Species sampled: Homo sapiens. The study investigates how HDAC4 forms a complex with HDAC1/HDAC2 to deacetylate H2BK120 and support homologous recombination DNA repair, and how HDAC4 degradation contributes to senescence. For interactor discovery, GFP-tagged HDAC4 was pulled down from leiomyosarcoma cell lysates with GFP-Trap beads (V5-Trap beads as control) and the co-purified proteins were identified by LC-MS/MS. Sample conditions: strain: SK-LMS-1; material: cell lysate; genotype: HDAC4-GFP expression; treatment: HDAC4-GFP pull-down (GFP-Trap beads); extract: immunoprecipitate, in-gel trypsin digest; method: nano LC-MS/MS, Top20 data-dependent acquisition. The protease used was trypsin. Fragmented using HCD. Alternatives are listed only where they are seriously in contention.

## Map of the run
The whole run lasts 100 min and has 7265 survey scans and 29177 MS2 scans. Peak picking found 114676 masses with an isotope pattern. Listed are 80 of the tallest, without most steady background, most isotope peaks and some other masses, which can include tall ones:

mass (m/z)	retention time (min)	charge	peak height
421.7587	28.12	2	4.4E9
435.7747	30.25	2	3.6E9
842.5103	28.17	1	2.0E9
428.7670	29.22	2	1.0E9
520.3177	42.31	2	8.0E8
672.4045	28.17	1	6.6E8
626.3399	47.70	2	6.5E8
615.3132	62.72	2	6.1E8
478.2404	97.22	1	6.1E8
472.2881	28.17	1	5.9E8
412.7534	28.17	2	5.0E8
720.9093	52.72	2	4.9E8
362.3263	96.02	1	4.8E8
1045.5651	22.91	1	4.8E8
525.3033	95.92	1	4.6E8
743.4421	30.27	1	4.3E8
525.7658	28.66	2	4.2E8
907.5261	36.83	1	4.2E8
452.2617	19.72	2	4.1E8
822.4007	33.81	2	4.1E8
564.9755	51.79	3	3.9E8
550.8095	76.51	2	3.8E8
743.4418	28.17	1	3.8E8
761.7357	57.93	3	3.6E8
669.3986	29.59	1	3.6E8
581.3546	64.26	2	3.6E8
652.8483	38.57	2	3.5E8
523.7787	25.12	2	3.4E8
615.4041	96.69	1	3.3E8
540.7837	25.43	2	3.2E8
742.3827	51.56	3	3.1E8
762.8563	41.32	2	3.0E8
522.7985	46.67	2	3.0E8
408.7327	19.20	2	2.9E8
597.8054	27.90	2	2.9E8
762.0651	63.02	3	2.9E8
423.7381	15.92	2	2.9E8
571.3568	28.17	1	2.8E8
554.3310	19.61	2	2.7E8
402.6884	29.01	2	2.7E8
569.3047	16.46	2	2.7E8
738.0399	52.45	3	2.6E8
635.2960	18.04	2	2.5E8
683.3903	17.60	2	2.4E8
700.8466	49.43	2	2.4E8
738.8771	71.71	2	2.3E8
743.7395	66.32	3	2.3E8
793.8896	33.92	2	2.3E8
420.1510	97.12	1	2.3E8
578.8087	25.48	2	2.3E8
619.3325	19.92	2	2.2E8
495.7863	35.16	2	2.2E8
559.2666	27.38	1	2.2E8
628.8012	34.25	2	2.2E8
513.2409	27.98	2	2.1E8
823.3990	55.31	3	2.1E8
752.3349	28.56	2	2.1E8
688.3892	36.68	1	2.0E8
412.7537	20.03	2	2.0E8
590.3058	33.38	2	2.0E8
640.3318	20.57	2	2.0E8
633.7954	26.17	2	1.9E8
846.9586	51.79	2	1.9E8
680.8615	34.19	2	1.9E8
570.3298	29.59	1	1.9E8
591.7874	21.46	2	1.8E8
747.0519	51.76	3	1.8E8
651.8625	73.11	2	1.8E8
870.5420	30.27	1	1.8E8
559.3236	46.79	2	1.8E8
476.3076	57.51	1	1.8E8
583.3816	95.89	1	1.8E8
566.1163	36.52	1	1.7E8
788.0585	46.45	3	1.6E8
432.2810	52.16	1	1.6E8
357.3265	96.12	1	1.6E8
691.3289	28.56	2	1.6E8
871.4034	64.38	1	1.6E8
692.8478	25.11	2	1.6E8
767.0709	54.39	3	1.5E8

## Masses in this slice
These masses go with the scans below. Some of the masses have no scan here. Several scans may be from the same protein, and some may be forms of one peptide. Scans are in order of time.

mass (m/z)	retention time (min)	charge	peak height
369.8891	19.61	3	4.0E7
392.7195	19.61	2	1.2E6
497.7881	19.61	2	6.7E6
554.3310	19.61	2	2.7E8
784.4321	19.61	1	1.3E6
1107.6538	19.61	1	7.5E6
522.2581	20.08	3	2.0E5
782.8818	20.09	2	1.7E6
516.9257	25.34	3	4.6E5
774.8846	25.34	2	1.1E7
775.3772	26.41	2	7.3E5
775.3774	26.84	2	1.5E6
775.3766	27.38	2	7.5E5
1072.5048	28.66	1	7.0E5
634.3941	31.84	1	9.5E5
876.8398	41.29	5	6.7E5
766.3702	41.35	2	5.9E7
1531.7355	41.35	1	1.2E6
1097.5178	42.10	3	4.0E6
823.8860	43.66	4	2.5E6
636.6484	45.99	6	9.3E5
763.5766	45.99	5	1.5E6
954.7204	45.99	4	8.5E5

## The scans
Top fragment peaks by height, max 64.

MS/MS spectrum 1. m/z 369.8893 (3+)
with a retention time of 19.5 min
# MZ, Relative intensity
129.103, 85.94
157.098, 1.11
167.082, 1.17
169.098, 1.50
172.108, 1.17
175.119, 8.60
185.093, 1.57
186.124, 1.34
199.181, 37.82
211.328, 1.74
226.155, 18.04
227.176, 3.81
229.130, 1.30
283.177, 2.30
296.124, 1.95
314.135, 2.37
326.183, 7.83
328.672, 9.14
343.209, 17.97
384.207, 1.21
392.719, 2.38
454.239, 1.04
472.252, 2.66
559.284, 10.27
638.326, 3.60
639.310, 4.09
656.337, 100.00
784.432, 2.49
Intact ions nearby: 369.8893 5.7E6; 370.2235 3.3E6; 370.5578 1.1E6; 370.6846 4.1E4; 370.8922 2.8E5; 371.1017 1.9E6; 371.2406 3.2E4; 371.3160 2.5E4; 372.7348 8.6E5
Peak assignments:
mz,ion
175.119,y1 +R
343.209,y3 +PA
172.108,y3(2+)
472.252,y4 +E
559.284,y5 +S
656.337,y6 +P
328.672,y6(2+)
784.432,y7 +K
392.719,y7(2+)
227.176,b2 +II
229.130,y2-NH3
326.183,y3-NH3
454.239,y4-H2O
638.326,y6-H2O
639.310,y6-NH3
384.207,y7-NH3(2+)
199.181,a2
157.098,int. PS-CO
167.082,int. PS-H2O
169.098,int. PA
185.093,int. PS
226.155,int. PK
296.124,int. PSE-H2O
314.135,int. PSE
Best candidate: IIPKPSEPAR
Estimated probability: 99%

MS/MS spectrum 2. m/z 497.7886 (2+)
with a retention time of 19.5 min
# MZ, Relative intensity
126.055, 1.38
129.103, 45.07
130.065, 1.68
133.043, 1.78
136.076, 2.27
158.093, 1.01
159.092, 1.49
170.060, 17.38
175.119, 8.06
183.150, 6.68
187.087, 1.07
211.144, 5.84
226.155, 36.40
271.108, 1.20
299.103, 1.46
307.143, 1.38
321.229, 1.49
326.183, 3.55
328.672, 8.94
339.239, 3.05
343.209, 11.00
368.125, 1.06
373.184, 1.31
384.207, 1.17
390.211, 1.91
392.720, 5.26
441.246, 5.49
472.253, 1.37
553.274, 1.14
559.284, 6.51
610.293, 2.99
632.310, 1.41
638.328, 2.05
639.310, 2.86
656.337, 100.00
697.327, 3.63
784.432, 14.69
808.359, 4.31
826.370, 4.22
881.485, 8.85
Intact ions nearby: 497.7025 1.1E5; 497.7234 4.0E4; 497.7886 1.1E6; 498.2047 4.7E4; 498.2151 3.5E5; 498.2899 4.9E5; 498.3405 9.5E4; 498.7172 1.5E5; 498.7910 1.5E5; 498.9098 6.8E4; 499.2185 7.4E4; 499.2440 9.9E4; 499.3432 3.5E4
Compared with scan 1, the neutral mass is about 113.08 Da lighter. The two peak together, so the shorter may have broken off the longer in the ion source. Shared peaks include that scan's y1, y3, y4, y5, y6, y6(2+), y7 and y7(2+).
Peak assignments:
mz,ion
175.119,y1 +R
343.209,y3 +PA
472.253,y4 +E
559.284,y5 +S
656.337,y6 +P
328.672,y6(2+)
784.432,y7 +K
392.720,y7(2+)
881.485,y8 +P
441.246,y8(2+)
211.144,b2 +IP
339.239,b3 +K
158.093,y1-NH3
326.183,y3-NH3
638.328,y6-H2O
639.310,y6-NH3
384.207,y7-NH3(2+)
321.229,b3-H2O
183.150,a2
226.155,int. PK
Best candidate: IPKPSEPAR
Estimated probability: 99%

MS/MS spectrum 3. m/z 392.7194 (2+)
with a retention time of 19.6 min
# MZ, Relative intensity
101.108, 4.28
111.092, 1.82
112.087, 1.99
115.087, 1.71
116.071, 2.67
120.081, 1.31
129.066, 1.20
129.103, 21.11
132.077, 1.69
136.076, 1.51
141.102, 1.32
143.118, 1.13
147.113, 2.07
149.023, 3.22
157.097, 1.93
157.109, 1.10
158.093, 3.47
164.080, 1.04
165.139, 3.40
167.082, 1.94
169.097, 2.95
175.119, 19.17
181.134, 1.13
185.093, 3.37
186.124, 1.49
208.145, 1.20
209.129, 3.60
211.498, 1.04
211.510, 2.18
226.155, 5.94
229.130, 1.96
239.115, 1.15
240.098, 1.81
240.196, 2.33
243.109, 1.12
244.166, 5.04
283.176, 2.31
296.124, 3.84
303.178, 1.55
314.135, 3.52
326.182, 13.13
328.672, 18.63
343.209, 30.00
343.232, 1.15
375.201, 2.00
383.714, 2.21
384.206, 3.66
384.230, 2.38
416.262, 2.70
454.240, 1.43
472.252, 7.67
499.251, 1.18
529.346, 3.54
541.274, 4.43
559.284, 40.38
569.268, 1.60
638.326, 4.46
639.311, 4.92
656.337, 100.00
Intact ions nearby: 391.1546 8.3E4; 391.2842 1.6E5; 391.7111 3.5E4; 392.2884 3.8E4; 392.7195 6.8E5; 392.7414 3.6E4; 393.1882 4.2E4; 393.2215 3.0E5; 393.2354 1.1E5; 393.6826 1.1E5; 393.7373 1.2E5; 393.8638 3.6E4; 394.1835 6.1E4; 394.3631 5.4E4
Against scan 2, this peptide measures about 210.14 Da lighter. The two peak together, so the shorter may have broken off the longer in the ion source. Recurring here: scan 2's y1, y3, y4, y5, y6 and y6(2+).
Peak assignments:
mz,ion
175.119,y1 +R
343.209,y3 +PA
472.252,y4 +E
559.284,y5 +S
656.337,y6 +P
328.672,y6(2+)
226.155,b2 +KP
157.109,y1-H2O
158.093,y1-NH3
229.130,y2-NH3
326.182,y3-NH3
454.240,y4-H2O
541.274,y5-H2O
638.326,y6-H2O
639.311,y6-NH3
208.145,b2-H2O
209.129,b2-NH3
101.108,a1
383.714,p-H2O(2+)
384.206,p-NH3(2+)
141.102,int. PA-CO
157.097,int. PS-CO
167.082,int. PS-H2O
169.097,int. PA
185.093,int. PS
296.124,int. PSE-H2O
314.135,int. PSE
112.087,imm R-NH3
Best candidate: KPSEPAR
Estimated probability: 99%

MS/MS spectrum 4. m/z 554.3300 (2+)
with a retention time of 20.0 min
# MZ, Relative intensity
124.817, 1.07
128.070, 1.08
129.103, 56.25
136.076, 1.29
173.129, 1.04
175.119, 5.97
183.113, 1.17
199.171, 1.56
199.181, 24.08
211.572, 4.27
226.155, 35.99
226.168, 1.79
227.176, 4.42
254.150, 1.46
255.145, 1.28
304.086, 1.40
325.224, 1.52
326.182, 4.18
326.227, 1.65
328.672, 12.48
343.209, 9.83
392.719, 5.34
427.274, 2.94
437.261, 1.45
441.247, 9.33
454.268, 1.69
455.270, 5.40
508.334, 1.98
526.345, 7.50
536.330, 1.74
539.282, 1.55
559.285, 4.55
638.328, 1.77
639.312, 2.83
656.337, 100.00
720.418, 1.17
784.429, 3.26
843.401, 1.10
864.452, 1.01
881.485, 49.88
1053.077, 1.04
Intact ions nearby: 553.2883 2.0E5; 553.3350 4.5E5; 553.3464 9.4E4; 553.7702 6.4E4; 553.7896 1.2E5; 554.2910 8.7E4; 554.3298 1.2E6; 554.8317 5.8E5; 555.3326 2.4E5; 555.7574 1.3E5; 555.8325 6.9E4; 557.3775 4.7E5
The same neutral mass as scan 1, in a different charge state and at about the same time. Recurring here: that scan's b2, y1, y3, y5, y6, y6(2+), y7 and y7(2+).
Peak assignments:
mz,ion
175.119,y1 +R
343.209,y3 +PA
559.285,y5 +SE
656.337,y6 +P
328.672,y6(2+)
784.429,y7 +K
392.719,y7(2+)
881.485,y8 +P
441.247,y8(2+)
227.176,b2 +II
326.182,y3-NH3
638.328,y6-H2O
639.312,y6-NH3
864.452,y8-NH3
199.181,a2
226.155,int. PK
539.282,int. PKPSE
Best candidate: IIPKPSEPAR
Estimated probability: 99%

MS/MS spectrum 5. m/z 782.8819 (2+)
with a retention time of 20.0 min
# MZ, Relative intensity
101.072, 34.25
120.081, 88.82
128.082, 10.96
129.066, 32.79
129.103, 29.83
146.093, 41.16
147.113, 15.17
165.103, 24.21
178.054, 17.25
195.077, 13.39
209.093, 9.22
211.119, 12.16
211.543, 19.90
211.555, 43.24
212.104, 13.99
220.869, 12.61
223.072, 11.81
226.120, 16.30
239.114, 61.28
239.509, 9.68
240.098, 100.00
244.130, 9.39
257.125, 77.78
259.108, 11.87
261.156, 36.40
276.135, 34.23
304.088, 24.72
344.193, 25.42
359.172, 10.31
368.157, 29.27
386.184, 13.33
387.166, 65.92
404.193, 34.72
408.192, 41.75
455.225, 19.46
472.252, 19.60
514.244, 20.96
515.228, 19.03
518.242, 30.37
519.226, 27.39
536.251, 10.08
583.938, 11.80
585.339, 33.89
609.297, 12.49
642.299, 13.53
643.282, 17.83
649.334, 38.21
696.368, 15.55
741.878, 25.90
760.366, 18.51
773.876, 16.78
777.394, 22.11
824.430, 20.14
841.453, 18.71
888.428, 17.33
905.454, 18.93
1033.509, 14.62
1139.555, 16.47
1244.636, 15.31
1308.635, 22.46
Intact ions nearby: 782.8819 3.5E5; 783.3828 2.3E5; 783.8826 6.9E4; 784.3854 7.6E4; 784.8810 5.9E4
Peak assignments:
mz,ion
147.113,y1 +K
261.156,y2 +N
408.192,y3 +M[+15.9949]
536.251,y4 +Q
649.334,y5 +L
777.394,y6 +Q
905.454,y7 +Q
1033.509,y8 +Q
1308.635,y10 +FQ
257.125,b2 +QQ
404.193,b3 +F
129.103,y1-H2O
244.130,y2-NH3
344.193,y3-CH4SO
472.252,y4-CH4SO
518.242,y4-H2O
519.226,y4-NH3
585.339,y5-CH4SO
760.366,y6-NH3
841.453,y7-CH4SO
888.428,y7-NH3
1244.636,y10-CH4SO
239.114,b2-H2O
240.098,b2-NH3
386.184,b3-H2O
387.166,b3-NH3
514.244,b4-H2O
515.228,b4-NH3
642.299,b5-H2O
643.282,b5-NH3
1139.555,b9-H2O
101.072,a1
773.876,p-H2O(2+)
276.135,int. QF
120.081,imm F
Best candidate: QQFQQQQLQM[+15.9949]NK
Estimated probability: 99%

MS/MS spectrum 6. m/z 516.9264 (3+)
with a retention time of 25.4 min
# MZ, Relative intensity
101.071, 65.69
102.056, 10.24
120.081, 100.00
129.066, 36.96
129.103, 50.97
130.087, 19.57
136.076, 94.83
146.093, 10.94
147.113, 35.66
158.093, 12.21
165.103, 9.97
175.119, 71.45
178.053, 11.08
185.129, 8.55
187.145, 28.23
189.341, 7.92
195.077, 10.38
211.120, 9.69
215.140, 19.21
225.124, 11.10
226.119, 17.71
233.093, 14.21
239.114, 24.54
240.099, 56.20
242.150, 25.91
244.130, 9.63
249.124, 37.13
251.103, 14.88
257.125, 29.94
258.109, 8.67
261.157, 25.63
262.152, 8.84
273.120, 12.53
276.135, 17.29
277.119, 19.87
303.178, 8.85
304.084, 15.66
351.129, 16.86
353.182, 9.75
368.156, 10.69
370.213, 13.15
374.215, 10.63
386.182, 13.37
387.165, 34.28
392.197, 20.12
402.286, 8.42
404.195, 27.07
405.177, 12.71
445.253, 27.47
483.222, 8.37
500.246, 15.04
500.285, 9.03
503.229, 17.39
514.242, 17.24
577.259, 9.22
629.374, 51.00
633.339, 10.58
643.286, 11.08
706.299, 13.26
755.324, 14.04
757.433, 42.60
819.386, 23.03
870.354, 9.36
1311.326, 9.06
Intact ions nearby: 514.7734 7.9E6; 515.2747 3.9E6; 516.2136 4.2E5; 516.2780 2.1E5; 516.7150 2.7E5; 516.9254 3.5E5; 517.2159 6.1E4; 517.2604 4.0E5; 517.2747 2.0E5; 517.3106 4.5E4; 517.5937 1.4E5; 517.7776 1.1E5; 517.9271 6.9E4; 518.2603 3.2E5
Compared with scan 5, the neutral mass is about 15.99 Da lighter. Recurring here: scan 5's b2, b3, y1 and y2. Shifted by that mass: scan 5's y3 to 392.197, y5 to 633.339.
Peak assignments:
mz,ion
147.113,y1 +K
261.157,y2 +N
392.197,y3 +M
633.339,y5 +LQ
257.125,b2 +QQ
404.195,b3 +F
129.103,y1-H2O
130.087,y1-NH3
244.130,y2-NH3
503.229,y4-NH3
239.114,b2-H2O
240.099,b2-NH3
386.182,b3-H2O
387.165,b3-NH3
514.242,b4-H2O
643.286,b5-NH3
101.071,a1
120.081,imm F
Best candidate: QQFQQQQLQMNK
Estimated probability: 99%

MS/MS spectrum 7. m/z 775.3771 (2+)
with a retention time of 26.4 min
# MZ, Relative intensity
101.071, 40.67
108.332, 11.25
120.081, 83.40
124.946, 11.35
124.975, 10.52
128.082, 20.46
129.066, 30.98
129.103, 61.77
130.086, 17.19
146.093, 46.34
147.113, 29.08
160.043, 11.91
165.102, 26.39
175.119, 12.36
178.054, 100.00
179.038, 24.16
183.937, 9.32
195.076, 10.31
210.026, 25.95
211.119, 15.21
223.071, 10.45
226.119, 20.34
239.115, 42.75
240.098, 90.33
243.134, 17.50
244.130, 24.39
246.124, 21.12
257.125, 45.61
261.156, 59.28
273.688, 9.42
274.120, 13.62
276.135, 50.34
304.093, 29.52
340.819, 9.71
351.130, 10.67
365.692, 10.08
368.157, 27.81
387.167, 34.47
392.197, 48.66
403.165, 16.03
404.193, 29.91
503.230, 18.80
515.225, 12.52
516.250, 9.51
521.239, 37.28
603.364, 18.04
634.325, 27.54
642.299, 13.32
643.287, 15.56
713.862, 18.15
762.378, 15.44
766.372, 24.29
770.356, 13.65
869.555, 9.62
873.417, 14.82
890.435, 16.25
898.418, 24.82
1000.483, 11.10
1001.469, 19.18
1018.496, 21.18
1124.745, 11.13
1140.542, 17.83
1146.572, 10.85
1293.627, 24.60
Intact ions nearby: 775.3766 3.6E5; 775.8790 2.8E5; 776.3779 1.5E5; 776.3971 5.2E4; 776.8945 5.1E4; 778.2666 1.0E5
Compared with scan 6, this peptide measures about 0.98 Da heavier. Recurring here: that scan's b2, b3, y1, y2 and y3. Moved by the same mass: that scan's y5 to 634.325.
Peak assignments:
mz,ion
147.113,y1 +K
261.156,y2 +N
392.197,y3 +M
521.239,y4 +Q[+0.9840]
634.325,y5 +L
762.378,y6 +Q
890.435,y7 +Q
1018.496,y8 +Q
1293.627,y10 +FQ
257.125,b2 +QQ
404.193,b3 +F
129.103,y1-H2O
130.086,y1-NH3
244.130,y2-NH3
503.230,y4-H2O
873.417,y7-NH3
1001.469,y8-NH3
239.115,b2-H2O
240.098,b2-NH3
387.167,b3-NH3
515.225,b4-NH3
642.299,b5-H2O
643.287,b5-NH3
770.356,b6-H2O
898.418,b7-H2O
1140.542,b9-H2O
101.071,a1
766.372,p-H2O(2+)
243.134,int. LQ[+0.9840]
276.135,int. QF
120.081,imm F
Best candidate: QQFQQQQLQ[+0.9840]MNK
Estimated probability: 99%

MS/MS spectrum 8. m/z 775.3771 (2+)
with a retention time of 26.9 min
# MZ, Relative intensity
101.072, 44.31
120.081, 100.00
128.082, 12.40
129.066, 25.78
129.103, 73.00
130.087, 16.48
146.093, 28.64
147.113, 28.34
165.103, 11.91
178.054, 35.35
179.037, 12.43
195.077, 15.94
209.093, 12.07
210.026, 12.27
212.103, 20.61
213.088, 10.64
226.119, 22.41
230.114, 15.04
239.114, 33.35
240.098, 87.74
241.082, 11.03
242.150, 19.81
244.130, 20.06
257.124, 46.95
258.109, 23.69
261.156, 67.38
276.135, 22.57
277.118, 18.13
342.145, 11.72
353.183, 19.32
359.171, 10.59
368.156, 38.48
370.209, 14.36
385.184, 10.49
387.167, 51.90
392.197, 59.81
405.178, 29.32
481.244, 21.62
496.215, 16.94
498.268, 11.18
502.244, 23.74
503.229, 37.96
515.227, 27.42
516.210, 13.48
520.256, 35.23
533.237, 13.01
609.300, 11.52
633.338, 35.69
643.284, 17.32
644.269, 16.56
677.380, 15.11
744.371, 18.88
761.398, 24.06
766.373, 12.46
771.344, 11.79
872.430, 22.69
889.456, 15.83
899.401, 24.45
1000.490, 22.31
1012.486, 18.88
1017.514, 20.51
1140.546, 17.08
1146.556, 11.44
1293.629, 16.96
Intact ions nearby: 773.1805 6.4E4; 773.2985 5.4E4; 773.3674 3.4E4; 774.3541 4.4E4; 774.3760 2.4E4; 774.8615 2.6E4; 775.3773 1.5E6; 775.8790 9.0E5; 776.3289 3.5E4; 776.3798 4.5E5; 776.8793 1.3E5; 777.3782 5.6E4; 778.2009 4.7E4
The same precursor as scan 7. A modification may sit on another residue here, which would move the fragments between the two sites. The peaks in common include scan 7's b2, y1, y2, y3 and y10.
Peak assignments:
mz,ion
147.113,y1 +K
261.156,y2 +N
392.197,y3 +M
520.256,y4 +Q
633.338,y5 +L
761.398,y6 +Q
889.456,y7 +Q
1017.514,y8 +Q
1146.556,y9 +Q[+0.9840]
1293.629,y10 +F
257.124,b2 +QQ
533.237,b4 +FQ[+0.9840]
129.103,y1-H2O
130.087,y1-NH3
244.130,y2-NH3
502.244,y4-H2O
503.229,y4-NH3
744.371,y6-NH3
872.430,y7-NH3
1000.490,y8-NH3
239.114,b2-H2O
240.098,b2-NH3
387.167,b3-NH3
515.227,b4-H2O
516.210,b4-NH3
643.284,b5-H2O
644.269,b5-NH3
771.344,b6-H2O
899.401,b7-H2O
1012.486,b8-H2O
1140.546,b9-H2O
101.072,a1
766.373,p-H2O(2+)
230.114,int. Q[+0.9840]Q-CO
242.150,int. QL
258.109,int. Q[+0.9840]Q
276.135,int. QF
277.118,int. FQ[+0.9840]
370.209,int. QQL
385.184,int. QQQ
405.178,int. QFQ[+0.9840]
498.268,int. QQQL
120.081,imm F
Best candidate: QQFQ[+0.9840]QQQLQMNK
Estimated probability: 98%

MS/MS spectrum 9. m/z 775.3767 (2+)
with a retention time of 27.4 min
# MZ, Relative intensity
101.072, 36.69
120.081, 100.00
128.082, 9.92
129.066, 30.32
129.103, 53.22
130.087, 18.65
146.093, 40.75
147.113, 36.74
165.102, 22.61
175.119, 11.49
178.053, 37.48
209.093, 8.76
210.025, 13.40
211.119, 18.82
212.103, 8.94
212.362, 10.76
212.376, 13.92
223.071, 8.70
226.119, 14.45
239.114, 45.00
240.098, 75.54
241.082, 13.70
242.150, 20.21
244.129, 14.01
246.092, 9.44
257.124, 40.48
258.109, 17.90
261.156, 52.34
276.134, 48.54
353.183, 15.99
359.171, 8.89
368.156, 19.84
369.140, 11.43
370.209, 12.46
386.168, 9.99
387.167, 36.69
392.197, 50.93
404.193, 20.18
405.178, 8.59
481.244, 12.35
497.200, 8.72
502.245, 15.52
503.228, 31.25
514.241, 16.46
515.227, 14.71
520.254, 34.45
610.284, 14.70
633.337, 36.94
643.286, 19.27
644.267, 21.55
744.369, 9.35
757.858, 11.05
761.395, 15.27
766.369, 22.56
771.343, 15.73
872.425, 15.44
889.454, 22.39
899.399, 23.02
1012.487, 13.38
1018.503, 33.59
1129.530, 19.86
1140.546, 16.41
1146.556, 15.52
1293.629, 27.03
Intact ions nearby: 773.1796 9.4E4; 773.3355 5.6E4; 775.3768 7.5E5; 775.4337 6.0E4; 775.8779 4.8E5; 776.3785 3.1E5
The same precursor as scan 7. A modification may sit on another residue here, which would move the fragments between the two sites. The peaks in common include that scan's b2, b3, y1, y2, y3, y8 and y10.
Peak assignments:
mz,ion
147.113,y1 +K
261.156,y2 +N
392.197,y3 +M
520.254,y4 +Q
633.337,y5 +L
761.395,y6 +Q
889.454,y7 +Q
1018.503,y8 +Q[+0.9840]
1146.556,y9 +Q
1293.629,y10 +F
257.124,b2 +QQ
404.193,b3 +F
129.103,y1-H2O
130.087,y1-NH3
244.129,y2-NH3
502.245,y4-H2O
503.228,y4-NH3
744.369,y6-NH3
872.425,y7-NH3
1129.530,y9-NH3
239.114,b2-H2O
240.098,b2-NH3
387.167,b3-NH3
514.241,b4-H2O
515.227,b4-NH3
643.286,b5-H2O
644.267,b5-NH3
771.343,b6-H2O
899.399,b7-H2O
1012.487,b8-H2O
1140.546,b9-H2O
101.072,a1
766.369,p-H2O(2+)
242.150,int. QL
246.092,int. MN
258.109,int. QQ[+0.9840]
276.134,int. QF
370.209,int. QQL
386.168,int. QQ[+0.9840]Q
405.178,int. FQQ[+0.9840]
120.081,imm F
Best candidate: QQFQQ[+0.9840]QQLQMNK
Estimated probability: 99%

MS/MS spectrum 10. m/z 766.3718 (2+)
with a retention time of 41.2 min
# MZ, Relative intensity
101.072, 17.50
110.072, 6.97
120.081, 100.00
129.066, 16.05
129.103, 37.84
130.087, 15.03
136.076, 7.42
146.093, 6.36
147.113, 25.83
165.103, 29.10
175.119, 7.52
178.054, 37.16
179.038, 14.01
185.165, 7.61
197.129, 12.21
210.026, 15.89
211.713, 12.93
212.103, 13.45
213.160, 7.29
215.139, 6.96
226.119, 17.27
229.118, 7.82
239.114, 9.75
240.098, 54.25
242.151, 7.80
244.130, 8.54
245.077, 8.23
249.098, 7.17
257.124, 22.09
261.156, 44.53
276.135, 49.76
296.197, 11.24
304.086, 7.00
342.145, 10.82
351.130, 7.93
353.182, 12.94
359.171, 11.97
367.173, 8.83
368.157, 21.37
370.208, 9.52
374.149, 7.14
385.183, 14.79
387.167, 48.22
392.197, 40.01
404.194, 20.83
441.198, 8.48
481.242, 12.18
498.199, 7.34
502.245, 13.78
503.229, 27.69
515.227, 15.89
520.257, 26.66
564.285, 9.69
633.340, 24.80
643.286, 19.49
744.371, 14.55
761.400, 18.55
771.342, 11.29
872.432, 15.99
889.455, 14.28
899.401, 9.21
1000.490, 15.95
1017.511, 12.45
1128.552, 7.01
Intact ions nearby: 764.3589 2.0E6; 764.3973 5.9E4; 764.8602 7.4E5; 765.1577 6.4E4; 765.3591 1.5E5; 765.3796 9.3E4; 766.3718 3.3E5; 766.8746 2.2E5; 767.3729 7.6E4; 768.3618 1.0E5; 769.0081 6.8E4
Compared with scan 6, the neutral mass is about 17.03 Da lighter. Recurring here: scan 6's y1, y2, y3 and y5. Moved by the same mass: scan 6's b2 to 240.098, b3 to 387.167.
Peak assignments:
mz,ion
147.113,y1 +K
261.156,y2 +N
392.197,y3 +M
520.257,y4 +Q
633.340,y5 +L
761.400,y6 +Q
889.455,y7 +Q
1017.511,y8 +Q
240.098,b2 +[-17.0265]-QQ
387.167,b3 +F
515.227,b4 +Q
643.286,b5 +Q
771.342,b6 +Q
899.401,b7 +Q
129.103,y1-H2O
130.087,y1-NH3
244.130,y2-NH3
502.245,y4-H2O
503.229,y4-NH3
744.371,y6-NH3
872.432,y7-NH3
1000.490,y8-NH3
1128.552,y9-NH3
498.199,b4-NH3
212.103,a2
359.171,a3
242.151,int. QL
257.124,int. QQ
276.135,int. QF
370.208,int. QQL
374.149,int. QMN
385.183,int. QQQ
404.194,int. QFQ
101.072,imm Q
120.081,imm F
Best candidate: [-17.0265]-QQFQQQQLQMNK
Estimated probability: 99%

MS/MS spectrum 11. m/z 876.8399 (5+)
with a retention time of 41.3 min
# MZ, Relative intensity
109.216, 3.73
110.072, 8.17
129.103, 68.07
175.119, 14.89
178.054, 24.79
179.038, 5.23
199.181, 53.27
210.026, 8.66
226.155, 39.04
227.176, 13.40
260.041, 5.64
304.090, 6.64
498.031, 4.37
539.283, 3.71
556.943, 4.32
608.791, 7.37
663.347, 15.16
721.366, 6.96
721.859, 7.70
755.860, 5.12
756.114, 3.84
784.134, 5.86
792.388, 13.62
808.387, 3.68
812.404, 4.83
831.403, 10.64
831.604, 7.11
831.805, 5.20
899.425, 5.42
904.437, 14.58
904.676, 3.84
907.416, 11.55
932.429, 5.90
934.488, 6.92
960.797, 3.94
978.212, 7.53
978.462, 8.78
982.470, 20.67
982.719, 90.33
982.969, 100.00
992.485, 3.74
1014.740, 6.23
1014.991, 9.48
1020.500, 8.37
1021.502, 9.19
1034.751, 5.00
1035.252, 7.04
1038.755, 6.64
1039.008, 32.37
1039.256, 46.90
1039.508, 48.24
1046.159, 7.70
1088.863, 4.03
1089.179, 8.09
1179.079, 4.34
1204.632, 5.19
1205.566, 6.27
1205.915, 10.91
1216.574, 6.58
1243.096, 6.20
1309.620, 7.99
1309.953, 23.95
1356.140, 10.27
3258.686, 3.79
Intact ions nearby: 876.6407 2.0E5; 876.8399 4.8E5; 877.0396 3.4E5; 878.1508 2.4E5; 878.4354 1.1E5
Peak assignments:
mz,ion
175.119,y1 +R
663.347,y5
792.388,y6 +E
907.416,y7 +D
1020.500,y8 +L
1204.632,y10 +AL
934.488,y15(2+)
1243.096,y20(2+)
1356.140,y22(2+) +PE
904.437,y22(3+)
1309.620,y33(3+)
227.176,b2 +II
199.181,a2
539.283,int. PKPSE
110.072,imm H
1021.502,y8 13C
1309.953,y33(3+) 13C
Best candidate: IIPKPSEPARQPESHPEETEEELREHQALLDEPYLDR picked at isotope +2
Estimated probability: 85%

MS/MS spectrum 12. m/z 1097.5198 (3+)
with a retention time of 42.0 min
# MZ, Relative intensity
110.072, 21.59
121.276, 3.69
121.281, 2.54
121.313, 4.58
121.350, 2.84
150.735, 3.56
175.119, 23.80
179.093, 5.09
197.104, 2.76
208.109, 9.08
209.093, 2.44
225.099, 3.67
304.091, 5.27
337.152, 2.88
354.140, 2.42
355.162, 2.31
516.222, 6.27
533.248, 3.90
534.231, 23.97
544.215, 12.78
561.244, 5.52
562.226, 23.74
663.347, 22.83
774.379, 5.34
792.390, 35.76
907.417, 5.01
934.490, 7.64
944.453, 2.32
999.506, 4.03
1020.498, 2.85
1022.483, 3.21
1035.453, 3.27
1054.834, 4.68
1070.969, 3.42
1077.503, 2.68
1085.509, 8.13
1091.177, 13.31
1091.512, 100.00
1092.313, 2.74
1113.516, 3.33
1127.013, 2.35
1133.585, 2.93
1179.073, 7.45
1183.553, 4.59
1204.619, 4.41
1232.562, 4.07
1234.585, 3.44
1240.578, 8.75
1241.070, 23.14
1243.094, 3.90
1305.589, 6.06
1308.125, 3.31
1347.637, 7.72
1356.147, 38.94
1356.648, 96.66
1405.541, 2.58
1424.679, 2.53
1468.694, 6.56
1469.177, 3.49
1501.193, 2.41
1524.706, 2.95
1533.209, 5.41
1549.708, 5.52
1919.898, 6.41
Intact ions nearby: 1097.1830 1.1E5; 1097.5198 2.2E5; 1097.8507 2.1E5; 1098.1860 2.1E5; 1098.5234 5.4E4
Peak assignments:
mz,ion
175.119,y1 +R
663.347,y5
792.390,y6 +E
907.417,y7 +D
1020.498,y8 +L
1133.585,y9 +L
1204.619,y10 +A
934.490,y15(2+)
1243.094,y20(2+)
1356.147,y22(2+) +PE
1424.679,y23(2+) +H
355.162,b3 +QPE
774.379,y6-H2O
1234.585,y20-NH3(2+)
1347.637,y22-NH3(2+)
208.109,b2-H2O
209.093,b2-NH3
337.152,b3-H2O
561.244,b5-H2O
562.226,b5-NH3
1405.541,b12-NH3
1127.013,b19-NH3(2+)
1183.553,b20-NH3(2+)
1240.578,b21-H2O(2+)
1241.070,b21-NH3(2+)
1305.589,b22-NH3(2+)
1549.708,b26-NH3(2+)
1091.177,p-H2O(3+)
1091.512,p-NH3(3+)
197.104,int. SH-CO
225.099,int. SH
354.140,int. ESH
110.072,imm H
1356.648,y22(2+) 13C
Best candidate: QPESHPEETEEELREHQALLDEPYLDR picked at isotope +1
Estimated probability: 95%

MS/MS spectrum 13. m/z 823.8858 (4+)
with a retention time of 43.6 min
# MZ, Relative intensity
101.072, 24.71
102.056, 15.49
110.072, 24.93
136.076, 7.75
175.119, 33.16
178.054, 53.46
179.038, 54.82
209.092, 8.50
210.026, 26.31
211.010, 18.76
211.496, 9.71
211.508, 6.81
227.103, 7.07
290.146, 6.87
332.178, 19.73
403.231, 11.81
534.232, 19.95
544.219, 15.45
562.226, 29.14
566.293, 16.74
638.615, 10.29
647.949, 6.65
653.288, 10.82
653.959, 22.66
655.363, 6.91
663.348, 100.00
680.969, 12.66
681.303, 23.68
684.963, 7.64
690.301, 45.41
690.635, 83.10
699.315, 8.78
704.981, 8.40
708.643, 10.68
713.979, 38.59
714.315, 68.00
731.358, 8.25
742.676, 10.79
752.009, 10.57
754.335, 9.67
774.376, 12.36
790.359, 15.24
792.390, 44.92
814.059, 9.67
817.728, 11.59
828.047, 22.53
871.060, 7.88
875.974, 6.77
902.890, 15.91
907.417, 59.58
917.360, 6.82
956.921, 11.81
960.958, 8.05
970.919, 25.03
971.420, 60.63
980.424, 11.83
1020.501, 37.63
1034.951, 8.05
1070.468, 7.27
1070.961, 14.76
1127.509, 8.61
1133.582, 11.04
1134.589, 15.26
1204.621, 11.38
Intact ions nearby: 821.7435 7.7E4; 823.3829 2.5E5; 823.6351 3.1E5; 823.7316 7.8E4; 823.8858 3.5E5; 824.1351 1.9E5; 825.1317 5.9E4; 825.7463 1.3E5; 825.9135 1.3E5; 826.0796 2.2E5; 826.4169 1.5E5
Peak assignments:
mz,ion
175.119,y1 +R
290.146,y2 +D
403.231,y3 +L
566.293,y4 +Y
663.348,y5 +P
332.178,y5(2+)
792.390,y6 +E
907.417,y7 +D
1020.501,y8 +L
1133.582,y9 +L
1204.621,y10 +A
227.103,b2 +Q[+0.9840]P
774.376,y6-H2O
209.092,b2-H2O
562.226,b5-H2O
917.360,b8-H2O
970.919,b16-H2O(2+)
1034.951,b17-H2O(2+)
1070.468,b18-H2O(2+)
1070.961,b18-NH3(2+)
1127.509,b19-NH3(2+)
102.056,a1
101.072,imm Q
110.072,imm H
136.076,imm Y
971.420,b16-H2O(2+) 13C
1134.589,y9 13C
Best candidate: Q[+0.9840]PESHPEETEEELREHQALLDEPYLDR picked at isotope +2
Estimated probability: 80%
Competing matches: QPESHPEETEEELREHQ[+0.9840]ALLDEPYLDR picked at isotope +2 - 5%

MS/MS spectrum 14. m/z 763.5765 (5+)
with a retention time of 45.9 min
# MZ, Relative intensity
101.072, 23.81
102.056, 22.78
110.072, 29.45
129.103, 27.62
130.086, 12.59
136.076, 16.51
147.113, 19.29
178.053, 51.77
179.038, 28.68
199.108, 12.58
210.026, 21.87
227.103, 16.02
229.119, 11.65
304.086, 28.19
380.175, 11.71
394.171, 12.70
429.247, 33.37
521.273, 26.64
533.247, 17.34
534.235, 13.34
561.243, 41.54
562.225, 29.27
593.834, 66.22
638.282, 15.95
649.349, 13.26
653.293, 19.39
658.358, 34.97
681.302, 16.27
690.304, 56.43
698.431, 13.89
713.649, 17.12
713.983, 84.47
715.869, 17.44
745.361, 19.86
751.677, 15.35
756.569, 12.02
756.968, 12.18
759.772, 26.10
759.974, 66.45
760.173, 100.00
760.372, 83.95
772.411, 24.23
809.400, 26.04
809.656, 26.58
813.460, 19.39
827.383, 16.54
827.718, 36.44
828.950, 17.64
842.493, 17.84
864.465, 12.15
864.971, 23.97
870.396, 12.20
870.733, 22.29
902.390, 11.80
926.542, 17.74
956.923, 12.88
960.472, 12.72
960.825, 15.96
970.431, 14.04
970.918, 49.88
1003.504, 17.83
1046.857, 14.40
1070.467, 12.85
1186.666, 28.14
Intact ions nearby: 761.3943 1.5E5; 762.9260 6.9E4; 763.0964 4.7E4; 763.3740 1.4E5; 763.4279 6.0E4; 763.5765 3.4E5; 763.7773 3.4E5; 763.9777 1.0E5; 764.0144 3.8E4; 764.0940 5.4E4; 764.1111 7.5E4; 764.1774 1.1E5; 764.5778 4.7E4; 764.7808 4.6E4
Peak assignments:
mz,ion
147.113,y1 +K
429.247,y4 +PGQ
698.431,y6 +RL
813.460,y7 +D
926.542,y8 +L
1186.666,y10 +PY
593.834,y10(2+)
658.358,y11(2+) +E
715.869,y12(2+) +D
772.411,y13(2+) +L
828.950,y14(2+) +L
864.465,y15(2+) +A
1003.504,y25(3+)
653.293,b16(3+)
129.103,y1-H2O
130.086,y1-NH3
649.349,y11-H2O(2+)
561.243,b5-H2O
562.225,b5-NH3
394.171,b7-H2O(2+)
902.390,b15-NH3(2+)
970.431,b16-H2O(2+)
970.918,b16-NH3(2+)
1070.467,b18-NH3(2+)
101.072,a1
759.772,p-H2O(5+)
759.974,p-NH3(5+)
199.108,int. PE-CO
227.103,int. PE
229.119,int. LD
102.056,imm E
110.072,imm H
136.076,imm Y
760.173,p-NH3(5+) 13C
760.372,p-NH3(5+) 13C2
864.971,y15(2+) 13C
Best candidate: QPESHPEETEEELREHQALLDEPYLDRLPGQK picked at isotope +1
Estimated probability: 85%

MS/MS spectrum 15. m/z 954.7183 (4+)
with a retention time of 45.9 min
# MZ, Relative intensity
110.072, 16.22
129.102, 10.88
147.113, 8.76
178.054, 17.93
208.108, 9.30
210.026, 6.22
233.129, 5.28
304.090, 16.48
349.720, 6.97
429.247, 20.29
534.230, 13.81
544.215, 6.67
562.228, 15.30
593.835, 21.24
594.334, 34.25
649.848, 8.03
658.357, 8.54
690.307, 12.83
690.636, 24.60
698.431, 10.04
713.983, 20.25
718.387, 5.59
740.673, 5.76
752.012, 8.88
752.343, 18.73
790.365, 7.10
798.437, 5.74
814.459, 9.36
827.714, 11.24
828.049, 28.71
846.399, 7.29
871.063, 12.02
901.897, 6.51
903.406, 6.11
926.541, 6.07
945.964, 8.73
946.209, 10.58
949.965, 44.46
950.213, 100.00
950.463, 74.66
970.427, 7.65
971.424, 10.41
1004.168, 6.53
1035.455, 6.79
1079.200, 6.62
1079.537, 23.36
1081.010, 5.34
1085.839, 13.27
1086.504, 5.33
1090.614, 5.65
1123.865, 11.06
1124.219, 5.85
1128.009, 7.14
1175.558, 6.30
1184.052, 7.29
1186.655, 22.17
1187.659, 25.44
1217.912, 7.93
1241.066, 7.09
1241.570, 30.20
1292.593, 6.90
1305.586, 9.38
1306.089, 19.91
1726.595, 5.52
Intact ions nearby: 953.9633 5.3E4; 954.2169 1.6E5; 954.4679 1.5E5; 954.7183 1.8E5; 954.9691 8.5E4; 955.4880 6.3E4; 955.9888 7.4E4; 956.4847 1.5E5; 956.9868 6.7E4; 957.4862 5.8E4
Peak assignments:
mz,ion
147.113,y1 +K
429.247,y4 +PGQ
698.431,y6 +RL
349.720,y6(2+)
926.541,y8 +LD
1186.655,y10 +PY
593.835,y10(2+)
658.357,y11(2+) +E
129.102,y1-H2O
649.848,y11-NH3(2+)
208.108,b2-H2O
562.228,b5-NH3
901.897,b15-H2O(2+)
970.427,b16-H2O(2+)
1241.066,b21-NH3(2+)
1305.586,b22-NH3(2+)
110.072,imm H
594.334,y10(2+) 13C
1187.659,y10 13C
1241.570,b21-NH3(2+) 13C
1306.089,b22-NH3(2+) 13C
Best candidate: QPESHPEETEEELREHQALLDEPYLDRLPGQK picked at isotope +3
Estimated probability: 60%

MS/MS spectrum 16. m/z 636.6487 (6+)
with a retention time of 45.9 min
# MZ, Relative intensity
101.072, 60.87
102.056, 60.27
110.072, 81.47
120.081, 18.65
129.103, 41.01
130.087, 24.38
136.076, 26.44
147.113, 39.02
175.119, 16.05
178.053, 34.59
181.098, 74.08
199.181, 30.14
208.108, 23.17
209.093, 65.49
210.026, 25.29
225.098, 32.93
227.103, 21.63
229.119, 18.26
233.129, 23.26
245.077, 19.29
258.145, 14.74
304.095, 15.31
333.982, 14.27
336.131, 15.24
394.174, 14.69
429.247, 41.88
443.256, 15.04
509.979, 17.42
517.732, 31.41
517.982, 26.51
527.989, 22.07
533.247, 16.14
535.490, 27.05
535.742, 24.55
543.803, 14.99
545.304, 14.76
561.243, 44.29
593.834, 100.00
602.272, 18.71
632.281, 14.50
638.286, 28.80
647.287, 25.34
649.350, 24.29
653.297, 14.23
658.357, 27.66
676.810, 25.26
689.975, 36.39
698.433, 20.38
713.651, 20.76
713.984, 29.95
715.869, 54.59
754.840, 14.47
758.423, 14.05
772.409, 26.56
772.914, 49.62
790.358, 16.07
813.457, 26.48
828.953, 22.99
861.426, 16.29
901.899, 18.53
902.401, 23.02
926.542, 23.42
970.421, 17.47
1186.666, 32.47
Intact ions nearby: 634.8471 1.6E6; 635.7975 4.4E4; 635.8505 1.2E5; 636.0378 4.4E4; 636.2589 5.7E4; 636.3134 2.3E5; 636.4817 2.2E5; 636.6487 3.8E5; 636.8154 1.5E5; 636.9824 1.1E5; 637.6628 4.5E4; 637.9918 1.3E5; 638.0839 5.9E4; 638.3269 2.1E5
Peak assignments:
mz,ion
147.113,y1 +K
429.247,y4 +PGQ
698.433,y6 +RL
813.457,y7 +D
926.542,y8 +L
545.304,y9(2+) +Y
1186.666,y10 +P
593.834,y10(2+)
658.357,y11(2+) +E
715.869,y12(2+) +D
772.409,y13(2+) +L
828.953,y14(2+) +L
653.297,b16(3+)
129.103,y1-H2O
130.087,y1-NH3
258.145,y2-NH3
649.350,y11-H2O(2+)
208.108,b2-H2O
209.093,b2-NH3
561.243,b5-H2O
394.174,b7-H2O(2+)
901.899,b15-H2O(2+)
902.401,b15-NH3(2+)
970.421,b16-H2O(2+)
101.072,a1
225.098,int. SH
227.103,int. PE
229.119,int. LD
245.077,int. DE
758.423,int. PYLDRL
102.056,imm E
110.072,imm H
136.076,imm Y
772.914,y13(2+) 13C
Best candidate: QPESHPEETEEELREHQALLDEPYLDRLPGQK picked at isotope +2
Estimated probability: 85%

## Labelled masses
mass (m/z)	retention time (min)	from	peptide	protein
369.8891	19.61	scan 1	IIPKPSEPAR	HDAC4
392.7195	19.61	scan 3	KPSEPAR	HDAC4
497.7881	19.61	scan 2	IPKPSEPAR	HDAC4
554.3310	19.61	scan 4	IIPKPSEPAR	HDAC4
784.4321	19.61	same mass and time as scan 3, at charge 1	KPSEPAR	HDAC4
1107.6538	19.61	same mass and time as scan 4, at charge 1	IIPKPSEPAR	HDAC4
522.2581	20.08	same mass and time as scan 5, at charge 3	QQFQQQQLQM[+15.9949]NK	HDAC4
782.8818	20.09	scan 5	QQFQQQQLQM[+15.9949]NK	HDAC4
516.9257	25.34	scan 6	QQFQQQQLQMNK	HDAC4
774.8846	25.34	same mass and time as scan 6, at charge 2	QQFQQQQLQMNK	HDAC4
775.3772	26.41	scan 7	QQFQQQQLQ[+0.9840]MNK	HDAC4
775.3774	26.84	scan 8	QQFQ[+0.9840]QQQLQMNK	HDAC4
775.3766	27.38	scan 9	QQFQQ[+0.9840]QQLQMNK	HDAC4
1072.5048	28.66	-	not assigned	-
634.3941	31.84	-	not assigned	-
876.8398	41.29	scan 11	IIPKPSEPARQPESHPEETEEELREHQALLDEPYLDR picked at isotope +2	HDAC4
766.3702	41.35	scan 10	[-17.0265]-QQFQQQQLQMNK	HDAC4
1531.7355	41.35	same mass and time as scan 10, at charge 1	[-17.0265]-QQFQQQQLQMNK	HDAC4
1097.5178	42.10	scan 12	QPESHPEETEEELREHQALLDEPYLDR picked at isotope +1	HDAC4
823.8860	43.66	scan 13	Q[+0.9840]PESHPEETEEELREHQALLDEPYLDR picked at isotope +2 (uncertain)	HDAC4
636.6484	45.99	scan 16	QPESHPEETEEELREHQALLDEPYLDRLPGQK picked at isotope +2	HDAC4
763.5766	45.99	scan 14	QPESHPEETEEELREHQALLDEPYLDRLPGQK picked at isotope +1	HDAC4
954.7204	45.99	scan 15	QPESHPEETEEELREHQALLDEPYLDRLPGQK picked at isotope +3 (uncertain)	HDAC4, if the peptide is right

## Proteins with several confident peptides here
- Scans 1, 2, 3, 4, 5, 6, 7, 8, 9, 10, 11, 12, 13, 14 and 16: 7 peptides of Histone deacetylase 4 (HDAC4, P56524). These scans cover residues 495-548 of its 1084 residues. Scan 15 may belong here too.